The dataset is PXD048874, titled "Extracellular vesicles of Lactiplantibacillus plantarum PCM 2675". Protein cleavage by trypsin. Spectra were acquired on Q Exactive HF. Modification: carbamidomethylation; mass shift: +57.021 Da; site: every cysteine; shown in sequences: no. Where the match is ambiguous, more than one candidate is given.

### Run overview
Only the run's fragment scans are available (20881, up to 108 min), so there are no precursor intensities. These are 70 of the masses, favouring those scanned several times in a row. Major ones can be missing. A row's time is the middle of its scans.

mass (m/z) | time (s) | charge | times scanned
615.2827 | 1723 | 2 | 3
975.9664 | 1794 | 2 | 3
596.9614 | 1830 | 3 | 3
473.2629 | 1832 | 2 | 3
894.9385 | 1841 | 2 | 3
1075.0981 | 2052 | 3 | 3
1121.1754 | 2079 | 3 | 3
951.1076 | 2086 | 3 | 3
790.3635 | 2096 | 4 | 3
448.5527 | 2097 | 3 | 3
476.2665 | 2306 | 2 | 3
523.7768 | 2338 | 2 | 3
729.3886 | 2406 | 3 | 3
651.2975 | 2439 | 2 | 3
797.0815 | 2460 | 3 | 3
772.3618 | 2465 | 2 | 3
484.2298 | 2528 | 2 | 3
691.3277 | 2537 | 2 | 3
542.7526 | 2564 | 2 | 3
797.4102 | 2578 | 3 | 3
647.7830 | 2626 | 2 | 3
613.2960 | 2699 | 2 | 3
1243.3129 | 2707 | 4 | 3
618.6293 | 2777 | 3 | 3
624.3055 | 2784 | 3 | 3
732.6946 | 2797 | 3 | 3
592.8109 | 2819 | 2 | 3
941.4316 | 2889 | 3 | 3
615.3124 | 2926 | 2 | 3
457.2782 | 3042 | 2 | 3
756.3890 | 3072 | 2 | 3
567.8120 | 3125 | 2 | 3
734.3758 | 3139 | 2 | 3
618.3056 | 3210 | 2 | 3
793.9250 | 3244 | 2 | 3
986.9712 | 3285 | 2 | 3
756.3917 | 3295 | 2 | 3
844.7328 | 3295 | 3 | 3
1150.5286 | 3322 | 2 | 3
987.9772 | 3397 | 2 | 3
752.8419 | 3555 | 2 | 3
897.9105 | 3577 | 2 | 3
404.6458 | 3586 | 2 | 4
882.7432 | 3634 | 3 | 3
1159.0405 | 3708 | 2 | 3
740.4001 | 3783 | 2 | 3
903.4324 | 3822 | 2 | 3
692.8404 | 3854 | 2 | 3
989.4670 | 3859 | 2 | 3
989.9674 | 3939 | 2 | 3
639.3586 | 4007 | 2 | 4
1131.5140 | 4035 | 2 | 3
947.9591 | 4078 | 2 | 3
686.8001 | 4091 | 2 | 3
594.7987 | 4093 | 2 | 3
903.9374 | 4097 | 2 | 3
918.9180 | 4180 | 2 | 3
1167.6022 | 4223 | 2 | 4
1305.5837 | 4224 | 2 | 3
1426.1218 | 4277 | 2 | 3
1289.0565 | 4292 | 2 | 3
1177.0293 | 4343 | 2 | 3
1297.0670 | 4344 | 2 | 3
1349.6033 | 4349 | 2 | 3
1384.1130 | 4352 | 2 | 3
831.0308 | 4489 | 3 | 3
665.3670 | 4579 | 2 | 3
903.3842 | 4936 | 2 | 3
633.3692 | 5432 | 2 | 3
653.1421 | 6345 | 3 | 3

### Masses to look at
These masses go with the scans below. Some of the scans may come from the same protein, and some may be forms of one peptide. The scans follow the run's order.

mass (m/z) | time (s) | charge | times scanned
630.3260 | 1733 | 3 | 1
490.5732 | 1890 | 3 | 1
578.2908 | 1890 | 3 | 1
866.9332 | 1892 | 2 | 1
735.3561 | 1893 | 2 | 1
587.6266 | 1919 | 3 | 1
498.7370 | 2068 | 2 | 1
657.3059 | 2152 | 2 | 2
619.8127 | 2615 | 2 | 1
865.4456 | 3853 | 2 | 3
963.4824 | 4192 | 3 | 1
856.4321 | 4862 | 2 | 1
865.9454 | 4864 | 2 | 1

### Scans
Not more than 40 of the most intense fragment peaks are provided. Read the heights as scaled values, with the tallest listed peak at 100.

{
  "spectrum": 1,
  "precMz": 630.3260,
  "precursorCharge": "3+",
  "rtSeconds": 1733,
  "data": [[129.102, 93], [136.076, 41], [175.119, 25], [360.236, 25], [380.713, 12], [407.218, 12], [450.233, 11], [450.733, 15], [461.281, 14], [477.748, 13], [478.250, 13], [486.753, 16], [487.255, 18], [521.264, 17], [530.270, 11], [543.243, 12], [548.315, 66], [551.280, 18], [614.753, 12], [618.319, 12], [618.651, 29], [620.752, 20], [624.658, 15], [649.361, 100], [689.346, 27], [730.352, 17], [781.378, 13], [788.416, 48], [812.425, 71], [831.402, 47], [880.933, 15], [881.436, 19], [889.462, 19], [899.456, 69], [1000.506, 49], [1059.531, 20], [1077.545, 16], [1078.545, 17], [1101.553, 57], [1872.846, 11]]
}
Suggested sequence: KVTTSDGVTTSYTSTGKR
Confidence: 0.99
Alternative assignments: -
Explained peaks:
* 649.361 = y6
* 812.425 = y7
* 899.456 = y8
* 548.315 = y5
* 1101.553 = y10
* 1000.506 = y9
* 788.416 = b8
* 831.402 = y16++
* 136.076 = imm Y
* 689.346 = b7
* 360.236 = y3
* 175.119 = y1
* 1059.531 = b11-H2O
* 881.436 = y17++ M+1
* 889.462 = b9
* 551.280 = y10++
* 487.255 = b10-H2O++ M+1
* 1078.545 = b11 M+1
* 730.352 = y14++
* 1077.545 = b11
* 486.753 = b10-H2O++
* 880.933 = y17++
* 461.281 = y4
* 530.270 = b11-H2O++
* 450.233 = y8++

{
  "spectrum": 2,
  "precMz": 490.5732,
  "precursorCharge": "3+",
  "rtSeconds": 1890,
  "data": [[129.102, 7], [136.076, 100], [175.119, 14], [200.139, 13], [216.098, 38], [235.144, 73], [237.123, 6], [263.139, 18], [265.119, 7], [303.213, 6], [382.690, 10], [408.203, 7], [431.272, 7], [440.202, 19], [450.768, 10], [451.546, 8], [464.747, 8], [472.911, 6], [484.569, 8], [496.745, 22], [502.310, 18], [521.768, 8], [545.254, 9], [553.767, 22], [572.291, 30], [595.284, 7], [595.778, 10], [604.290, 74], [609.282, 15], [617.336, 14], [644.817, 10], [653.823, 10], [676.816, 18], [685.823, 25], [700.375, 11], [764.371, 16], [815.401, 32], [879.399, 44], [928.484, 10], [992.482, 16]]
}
Suggested sequence: VYTNLDM(ox)DAQKR
Confidence: 0.50
Alternative assignments: VYTNIDM(ox)DAQKR - 0.50
I/L variants: identical fragment masses.
Explained peaks, assuming the first:
* 136.076 = imm Y
* 604.290 = y10++
* 235.144 = a2
* 879.399 = y7
* 216.098 = TN internal
* 815.401 = y7-CH4SO
* 572.291 = y10-CH4SO++
* 685.823 = y11++
* 553.767 = y9++
* 496.745 = y8++
* 440.202 = y7++
* 502.310 = y4
* 676.816 = y11-H2O++
* 263.139 = b2
* 764.371 = y6
* 992.482 = y8
* 617.336 = y5
* 175.119 = y1
* 700.375 = y6-CH4SO
* 928.484 = y8-CH4SO
* 595.778 = y10-NH3++
* 382.690 = y6++
* 653.823 = y11-CH4SO++
* 545.254 = y9-NH3++
* 464.747 = y8-CH4SO++
* 521.768 = y9-CH4SO++
* 484.569 = parent-H2O+++
* 431.272 = y3
* 265.119 = YT internal
* 408.203 = y7-CH4SO++
* 595.284 = y10-H2O++
* 237.123 = YT-CO internal
* 303.213 = y2

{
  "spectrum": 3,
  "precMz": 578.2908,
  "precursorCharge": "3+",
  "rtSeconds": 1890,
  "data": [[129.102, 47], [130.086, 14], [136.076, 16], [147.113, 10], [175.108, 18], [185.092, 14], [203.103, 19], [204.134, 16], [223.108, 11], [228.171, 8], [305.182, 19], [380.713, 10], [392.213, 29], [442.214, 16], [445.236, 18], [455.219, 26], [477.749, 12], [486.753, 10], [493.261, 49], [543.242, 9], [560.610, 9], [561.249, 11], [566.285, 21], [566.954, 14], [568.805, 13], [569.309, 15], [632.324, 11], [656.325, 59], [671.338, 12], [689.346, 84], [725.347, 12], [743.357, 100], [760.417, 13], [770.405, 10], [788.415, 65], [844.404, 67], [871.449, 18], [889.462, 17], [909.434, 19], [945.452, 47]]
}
Compared with scan 1, this peptide measures about 156.11 Da lighter. Recurring here: that scan's b7, b8 and b9. Shifted by that mass: scan 1's y3 to 204.134 (y2 here), y4 to 305.182 (y3 here), y5 to 392.213 (y4 here), y6 to 493.261 (y5 here), y7 to 656.325 (y6 here).
Suggested sequence: KVTTSDGVTTSYTSTGK
Confidence: 0.99
Alternative assignments: -
Explained peaks:
* 743.357 = y7
* 689.346 = b7
* 844.404 = y8
* 788.415 = b8
* 656.325 = y6
* 493.261 = y5
* 945.452 = y9
* 129.102 = y1-H2O
* 392.213 = y4
* 203.103 = TT internal
* 305.182 = y3
* 175.108 = TT-CO internal
* 871.449 = b9-H2O
* 445.236 = b9++
* 889.462 = b9
* 204.134 = y2
* 136.076 = imm Y
* 130.086 = y1-NH3
* 185.092 = TT-H2O internal
* 760.417 = a8
* 725.347 = y7-H2O
* 632.324 = b6
* 486.753 = b10-H2O++
* 770.405 = b8-H2O
* 147.113 = y1
* 228.171 = b2

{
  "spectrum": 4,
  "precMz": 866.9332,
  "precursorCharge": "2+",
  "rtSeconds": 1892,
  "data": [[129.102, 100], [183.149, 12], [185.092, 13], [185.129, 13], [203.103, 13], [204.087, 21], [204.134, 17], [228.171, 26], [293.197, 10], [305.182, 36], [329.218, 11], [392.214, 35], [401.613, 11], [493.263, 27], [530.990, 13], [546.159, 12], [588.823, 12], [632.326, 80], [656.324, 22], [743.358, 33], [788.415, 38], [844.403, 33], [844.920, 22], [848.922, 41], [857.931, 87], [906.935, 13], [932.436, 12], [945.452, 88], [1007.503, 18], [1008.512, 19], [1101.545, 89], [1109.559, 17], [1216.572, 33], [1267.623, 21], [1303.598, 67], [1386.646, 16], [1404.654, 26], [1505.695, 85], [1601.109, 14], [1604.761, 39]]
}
The same neutral mass as scan 3, in a different charge state and at about the same time. Shared peaks include scan 3's y2, y3, y4, y5, y6, y7, y8 and y9.
Suggested sequence: KVTTSDGVTTSYTSTGK
Confidence: 0.99
Alternative assignments: -
Explained peaks:
* 129.102 = y1-H2O
* 1101.545 = y11
* 945.452 = y9
* 857.931 = parent-H2O++
* 1505.695 = y15
* 632.326 = b6
* 1303.598 = y13
* 1604.761 = y16
* 788.415 = b8
* 305.182 = y3
* 392.214 = y4
* 1216.572 = y12
* 743.358 = y7
* 844.403 = y8
* 493.263 = y5
* 1404.654 = y14
* 228.171 = b2
* 656.324 = y6
* 204.134 = y2
* 1386.646 = y14-H2O
* 185.092 = TT-H2O internal
* 203.103 = TT internal
* 329.218 = b3

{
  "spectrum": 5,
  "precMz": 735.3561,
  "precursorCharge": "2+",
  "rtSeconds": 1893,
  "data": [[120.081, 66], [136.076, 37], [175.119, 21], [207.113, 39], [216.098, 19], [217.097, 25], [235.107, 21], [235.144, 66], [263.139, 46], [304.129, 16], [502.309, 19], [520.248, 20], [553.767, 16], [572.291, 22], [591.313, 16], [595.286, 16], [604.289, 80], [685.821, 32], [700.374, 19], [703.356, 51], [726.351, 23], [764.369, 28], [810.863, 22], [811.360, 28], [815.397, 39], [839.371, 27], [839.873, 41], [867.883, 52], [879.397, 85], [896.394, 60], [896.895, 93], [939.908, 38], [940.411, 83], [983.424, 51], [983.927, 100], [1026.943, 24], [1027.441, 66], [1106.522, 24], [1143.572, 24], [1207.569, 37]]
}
Suggested sequence: VYTNLDM(ox)DAQKR
Confidence: 0.50
Alternative assignments: VYTNIDM(ox)DAQKR - 0.50
I/L variants: identical fragment masses.
Explained peaks, assuming the first:
* 879.397 = y7
* 604.289 = y10++
* 235.144 = a2
* 703.356 = parent-CH4SO++
* 263.139 = b2
* 815.397 = y7-CH4SO
* 1207.569 = y10
* 136.076 = imm Y
* 685.821 = y11++
* 764.369 = y6
* 1143.572 = y10-CH4SO
* 1106.522 = y9
* 726.351 = parent-H2O++
* 572.291 = y10-CH4SO++
* 175.119 = y1
* 502.309 = y4
* 700.374 = y6-CH4SO
* 553.767 = y9++
* 591.313 = b5
* 595.286 = y10-H2O++

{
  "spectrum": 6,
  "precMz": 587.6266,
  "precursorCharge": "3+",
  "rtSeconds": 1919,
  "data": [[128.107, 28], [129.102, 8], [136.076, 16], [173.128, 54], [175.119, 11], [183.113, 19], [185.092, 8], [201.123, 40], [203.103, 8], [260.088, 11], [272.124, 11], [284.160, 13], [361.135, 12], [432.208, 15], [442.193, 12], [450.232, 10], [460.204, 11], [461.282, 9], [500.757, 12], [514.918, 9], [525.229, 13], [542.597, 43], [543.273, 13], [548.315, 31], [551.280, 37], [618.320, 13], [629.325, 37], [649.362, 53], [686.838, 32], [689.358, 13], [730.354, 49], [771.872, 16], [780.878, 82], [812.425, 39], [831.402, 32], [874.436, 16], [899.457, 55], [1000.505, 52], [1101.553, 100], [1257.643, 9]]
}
Compared with scan 1, the neutral mass is about 128.10 Da lighter. The peaks in common include that scan's y7, y8, y8++, y9, y10, y10++, y14++ and y16++.
Suggested sequence: VTTSDGVTTSYTSTGKR
Confidence: 0.99
Alternative assignments: -
Explained peaks:
* 1101.553 = y10
* 780.878 = y15++
* 899.457 = y8
* 173.128 = a2
* 649.362 = y6
* 1000.505 = y9
* 730.354 = y14++
* 201.123 = b2
* 812.425 = y7
* 629.325 = y12++
* 551.280 = y10++
* 831.402 = y16++
* 686.838 = y13++
* 548.315 = y5
* 183.113 = b2-H2O
* 136.076 = imm Y
* 771.872 = y15-H2O++
* 284.160 = b3-H2O
* 361.135 = TSDG internal
* 500.757 = y9++
* 175.119 = y1
* 272.124 = DGV internal
* 260.088 = SDG internal
* 450.232 = y8++
* 461.282 = y4
* 1257.643 = y12
* 185.092 = TT-H2O internal
* 203.103 = TT internal

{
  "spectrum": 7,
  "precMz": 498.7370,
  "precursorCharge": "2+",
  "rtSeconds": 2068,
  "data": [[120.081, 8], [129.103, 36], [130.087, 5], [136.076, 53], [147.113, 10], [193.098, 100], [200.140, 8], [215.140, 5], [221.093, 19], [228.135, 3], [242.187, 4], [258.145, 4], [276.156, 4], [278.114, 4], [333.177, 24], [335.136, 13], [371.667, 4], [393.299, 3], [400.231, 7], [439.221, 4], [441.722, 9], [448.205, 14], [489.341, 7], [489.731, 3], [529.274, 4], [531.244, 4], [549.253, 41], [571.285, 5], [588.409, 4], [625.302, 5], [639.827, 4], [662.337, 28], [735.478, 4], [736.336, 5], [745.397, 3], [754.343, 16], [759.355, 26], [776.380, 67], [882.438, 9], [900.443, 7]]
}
Suggested sequence: GYNLTDGEK
Confidence: 0.99
Alternative assignments: -
Explained peaks:
* 193.098 = a2
* 776.380 = y7
* 136.076 = imm Y
* 549.253 = y5
* 129.103 = y1-H2O
* 662.337 = y6
* 759.355 = y7-NH3
* 333.177 = y3
* 221.093 = b2
* 448.205 = y4
* 335.136 = b3
* 147.113 = y1
* 200.140 = NL-CO internal
* 215.140 = LT internal
* 130.087 = y1-NH3
* 276.156 = y2
* 531.244 = y5-H2O
* 258.145 = y2-H2O
* 278.114 = YN internal
* 489.731 = parent-H2O++
* 228.135 = NL internal

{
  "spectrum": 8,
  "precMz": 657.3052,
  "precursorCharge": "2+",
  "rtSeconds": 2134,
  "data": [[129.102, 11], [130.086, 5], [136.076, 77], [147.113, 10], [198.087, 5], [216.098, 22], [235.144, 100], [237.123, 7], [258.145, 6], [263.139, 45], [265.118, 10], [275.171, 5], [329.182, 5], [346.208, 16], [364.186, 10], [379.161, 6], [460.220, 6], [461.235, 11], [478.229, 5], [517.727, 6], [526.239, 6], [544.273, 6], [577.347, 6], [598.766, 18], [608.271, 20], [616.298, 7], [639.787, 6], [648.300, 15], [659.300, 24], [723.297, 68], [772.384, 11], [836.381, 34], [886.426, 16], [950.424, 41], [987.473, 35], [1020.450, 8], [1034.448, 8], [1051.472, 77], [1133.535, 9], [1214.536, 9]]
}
Suggested sequence: VYTNLDM(ox)DAQK
Confidence: 0.50
Alternative assignments: VYTNIDM(ox)DAQK - 0.50
I/L variants: identical fragment masses.
Explained peaks, assuming the first:
* 235.144 = a2
* 1051.472 = y9
* 136.076 = imm Y
* 723.297 = y6
* 263.139 = b2
* 950.424 = y8
* 987.473 = y9-CH4SO
* 836.381 = y7
* 659.300 = y6-CH4SO
* 216.098 = TN internal
* 608.271 = y5
* 598.766 = y10-H2O++
* 346.208 = y3
* 886.426 = y8-CH4SO
* 648.300 = parent-H2O++
* 772.384 = y7-CH4SO
* 129.102 = y1-H2O
* 461.235 = y4
* 364.186 = b3
* 147.113 = y1
* 265.118 = YT internal
* 1214.536 = y10
* 1034.448 = y9-NH3
* 237.123 = YT-CO internal
* 544.273 = y5-CH4SO
* 526.239 = y9++
* 517.727 = y9-NH3++
* 258.145 = y2-NH3
* 379.161 = YTN internal
* 460.220 = b4-H2O
* 275.171 = y2
* 478.229 = b4
* 329.182 = y3-NH3
* 198.087 = TN-H2O internal
* 130.086 = y1-NH3

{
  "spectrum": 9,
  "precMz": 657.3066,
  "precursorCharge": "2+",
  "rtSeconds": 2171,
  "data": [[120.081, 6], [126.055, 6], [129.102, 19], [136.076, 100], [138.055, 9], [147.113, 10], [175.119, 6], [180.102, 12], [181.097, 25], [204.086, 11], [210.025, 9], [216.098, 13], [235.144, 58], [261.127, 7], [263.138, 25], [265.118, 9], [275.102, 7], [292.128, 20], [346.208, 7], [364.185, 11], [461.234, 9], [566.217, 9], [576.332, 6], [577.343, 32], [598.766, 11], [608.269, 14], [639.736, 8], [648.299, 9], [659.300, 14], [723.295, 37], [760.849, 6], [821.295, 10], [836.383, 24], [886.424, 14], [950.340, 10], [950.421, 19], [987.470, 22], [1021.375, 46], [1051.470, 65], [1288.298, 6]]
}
Suggested sequence: VYTNLDM(ox)DAQK
Confidence: 0.50
Alternative assignments: VYTNIDM(ox)DAQK - 0.50
I/L variants: identical fragment masses.
Explained peaks, assuming the first:
* 136.076 = imm Y
* 1051.470 = y9
* 235.144 = a2
* 723.295 = y6
* 263.138 = b2
* 836.383 = y7
* 987.470 = y9-CH4SO
* 129.102 = y1-H2O
* 950.421 = y8
* 886.424 = y8-CH4SO
* 608.269 = y5
* 659.300 = y6-CH4SO
* 216.098 = TN internal
* 364.185 = b3
* 598.766 = y10-H2O++
* 147.113 = y1
* 265.118 = YT internal
* 648.299 = parent-H2O++
* 461.234 = y4
* 346.208 = y3

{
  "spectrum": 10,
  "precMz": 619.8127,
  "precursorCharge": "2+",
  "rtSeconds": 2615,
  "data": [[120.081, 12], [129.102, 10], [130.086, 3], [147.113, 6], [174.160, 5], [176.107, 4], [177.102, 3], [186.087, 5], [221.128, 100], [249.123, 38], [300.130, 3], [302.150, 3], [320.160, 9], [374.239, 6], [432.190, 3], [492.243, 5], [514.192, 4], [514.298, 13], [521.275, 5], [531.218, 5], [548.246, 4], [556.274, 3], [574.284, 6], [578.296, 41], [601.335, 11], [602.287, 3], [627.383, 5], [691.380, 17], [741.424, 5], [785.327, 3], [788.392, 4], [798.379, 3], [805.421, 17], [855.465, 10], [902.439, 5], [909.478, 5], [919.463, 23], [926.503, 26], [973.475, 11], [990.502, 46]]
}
Suggested sequence: TFANNLGM(ox)NLK
Confidence: 0.99
Alternative assignments: -
Explained peaks:
* 221.128 = a2
* 990.502 = y9
* 578.296 = y5
* 249.123 = b2
* 926.503 = y9-CH4SO
* 919.463 = y8
* 691.380 = y6
* 805.421 = y7
* 514.298 = y5-CH4SO
* 120.081 = imm F
* 973.475 = y9-NH3
* 855.465 = y8-CH4SO
* 129.102 = y1-H2O
* 320.160 = b3
* 147.113 = y1
* 374.239 = y3
* 741.424 = y7-CH4SO
* 627.383 = y6-CH4SO
* 902.439 = y8-NH3
* 521.275 = y4
* 186.087 = AN internal
* 531.218 = b5-NH3
* 548.246 = b5
* 788.392 = y7-NH3
* 302.150 = b3-H2O
* 300.130 = ANN internal
* 432.190 = NLGM(ox) internal
* 130.086 = y1-NH3

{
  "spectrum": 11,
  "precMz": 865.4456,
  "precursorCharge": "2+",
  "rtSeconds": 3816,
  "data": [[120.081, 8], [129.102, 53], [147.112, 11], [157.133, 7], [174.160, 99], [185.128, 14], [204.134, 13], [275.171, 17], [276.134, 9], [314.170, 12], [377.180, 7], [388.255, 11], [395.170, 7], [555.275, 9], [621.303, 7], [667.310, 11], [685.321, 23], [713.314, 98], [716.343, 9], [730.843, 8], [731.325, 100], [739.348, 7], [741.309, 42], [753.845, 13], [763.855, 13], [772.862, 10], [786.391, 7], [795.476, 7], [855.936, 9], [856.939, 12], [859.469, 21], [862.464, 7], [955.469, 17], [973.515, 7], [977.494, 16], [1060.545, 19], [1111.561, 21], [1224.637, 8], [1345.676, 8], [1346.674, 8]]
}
Suggested sequence: QTFQLGVSVVDSYTGK picked at isotope +1
Confidence: 0.90
Alternative assignments: -
Explained peaks:
* 129.102 = y1-H2O
* 1111.561 = y11
* 955.469 = y9
* 204.134 = y2
* 147.112 = y1
* 555.275 = y5
* 855.936 = parent-H2O++
* 120.081 = imm F
* 1224.637 = y12
* 377.180 = b3

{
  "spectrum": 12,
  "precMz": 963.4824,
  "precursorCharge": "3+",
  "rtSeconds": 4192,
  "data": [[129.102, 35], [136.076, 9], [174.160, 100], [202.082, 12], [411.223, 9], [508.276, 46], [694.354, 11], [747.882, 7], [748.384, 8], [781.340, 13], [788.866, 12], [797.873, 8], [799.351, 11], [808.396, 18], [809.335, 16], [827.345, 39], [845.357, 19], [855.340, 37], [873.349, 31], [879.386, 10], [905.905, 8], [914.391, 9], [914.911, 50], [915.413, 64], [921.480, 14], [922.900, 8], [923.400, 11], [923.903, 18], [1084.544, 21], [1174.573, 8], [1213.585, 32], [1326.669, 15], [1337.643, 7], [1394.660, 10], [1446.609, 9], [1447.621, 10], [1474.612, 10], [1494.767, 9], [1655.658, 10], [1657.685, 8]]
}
Suggested sequence: SNASTM(ox)KPILDYGPAIEYLNWPTYK
Confidence: 0.90
Alternative assignments: -
Explained peaks:
* 508.276 = y4
* 129.102 = y1-H2O
* 1213.585 = y9
* 1084.544 = y8
* 808.396 = y6
* 1326.669 = y10
* 921.480 = y7
* 202.082 = b2
* 694.354 = y5
* 1394.660 = b13
* 136.076 = imm Y
* 1494.767 = y12
* 411.223 = y3
* 1174.573 = b11
* 748.384 = y12++ M+1
* 1337.643 = b12
* 747.882 = y12++

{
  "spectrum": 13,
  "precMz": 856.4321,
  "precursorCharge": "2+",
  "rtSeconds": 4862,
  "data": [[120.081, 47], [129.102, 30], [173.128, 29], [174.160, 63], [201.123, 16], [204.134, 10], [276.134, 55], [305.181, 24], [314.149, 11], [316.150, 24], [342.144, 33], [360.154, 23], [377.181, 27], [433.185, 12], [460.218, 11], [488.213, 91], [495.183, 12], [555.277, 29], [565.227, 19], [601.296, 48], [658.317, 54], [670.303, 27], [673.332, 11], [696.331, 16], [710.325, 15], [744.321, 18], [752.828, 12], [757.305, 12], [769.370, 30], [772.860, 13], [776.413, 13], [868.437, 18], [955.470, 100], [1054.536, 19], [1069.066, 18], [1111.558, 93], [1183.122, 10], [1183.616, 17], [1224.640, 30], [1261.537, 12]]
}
Suggested sequence: (pyro)-QTFQLGVSVVDSYTGK
Confidence: 0.99
Alternative assignments: -
Explained peaks:
* 955.470 = y9
* 1111.558 = y11
* 488.213 = b4
* 276.134 = FQ internal
* 658.317 = b6
* 601.296 = b5
* 120.081 = imm F
* 342.144 = b3-H2O
* 129.102 = y1-H2O
* 1224.640 = y12
* 769.370 = y7
* 555.277 = y5
* 377.181 = TFQ internal
* 670.303 = y6
* 305.181 = y3
* 360.154 = b3
* 1054.536 = y10
* 868.437 = y8
* 460.218 = a4
* 204.134 = y2

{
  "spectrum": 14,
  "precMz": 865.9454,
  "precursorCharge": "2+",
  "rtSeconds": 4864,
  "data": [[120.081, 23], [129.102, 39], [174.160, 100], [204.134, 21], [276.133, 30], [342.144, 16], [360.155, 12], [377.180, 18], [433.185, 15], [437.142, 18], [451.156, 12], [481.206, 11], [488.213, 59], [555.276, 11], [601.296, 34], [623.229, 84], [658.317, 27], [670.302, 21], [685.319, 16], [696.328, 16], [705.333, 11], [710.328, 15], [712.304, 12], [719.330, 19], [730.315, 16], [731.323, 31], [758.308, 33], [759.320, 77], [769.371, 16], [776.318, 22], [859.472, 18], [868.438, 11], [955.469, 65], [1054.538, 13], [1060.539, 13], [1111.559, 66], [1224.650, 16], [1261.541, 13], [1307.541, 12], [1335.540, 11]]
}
Suggested sequence: QTFQLGVSVVDSYTGK picked at isotope +2
Confidence: 0.95
Alternative assignments: -
Explained peaks:
* 1111.559 = y11
* 955.469 = y9
* 488.213 = b4-NH3
* 129.102 = y1-H2O
* 601.296 = b5-NH3
* 658.317 = b6-NH3
* 120.081 = imm F
* 204.134 = y2
* 670.302 = y6
* 377.180 = b3
* 1224.650 = y12
* 769.371 = y7
* 1054.538 = y10
* 360.155 = b3-NH3
* 555.276 = y5
* 868.438 = y8

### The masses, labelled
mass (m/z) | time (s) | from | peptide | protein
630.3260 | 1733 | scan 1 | KVTTSDGVTTSYTSTGKR | mrcA
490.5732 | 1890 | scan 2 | VYTNLDM(ox)DAQKR (I or L uncertain) | mrcA
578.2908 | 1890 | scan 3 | KVTTSDGVTTSYTSTGK | mrcA
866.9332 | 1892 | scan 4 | KVTTSDGVTTSYTSTGK | mrcA
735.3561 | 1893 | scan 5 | VYTNLDM(ox)DAQKR (I or L uncertain) | mrcA
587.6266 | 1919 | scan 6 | VTTSDGVTTSYTSTGKR | mrcA
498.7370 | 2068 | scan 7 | GYNLTDGEK | mrcA
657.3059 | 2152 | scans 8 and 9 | VYTNLDM(ox)DAQK (I or L uncertain) | mrcA
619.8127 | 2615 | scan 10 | TFANNLGM(ox)NLK | mrcA
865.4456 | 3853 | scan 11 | QTFQLGVSVVDSYTGK picked at isotope +1 | mrcA
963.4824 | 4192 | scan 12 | SNASTM(ox)KPILDYGPAIEYLNWPTYK | mrcA
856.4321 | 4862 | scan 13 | (pyro)-QTFQLGVSVVDSYTGK | mrcA
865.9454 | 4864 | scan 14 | QTFQLGVSVVDSYTGK picked at isotope +2 | mrcA

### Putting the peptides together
- Scans 1, 2, 3, 4, 5, 6, 7, 8, 9, 10, 11, 12, 13 and 14: 9 peptides of Multimodular transpeptidase-transglycosylase (mrcA, A0A0G9FBS7, Lactiplantibacillus plantarum). These scans cover residues 310-330, 349-364, 390-414, 469-479 and 517-534 of its 767 residues.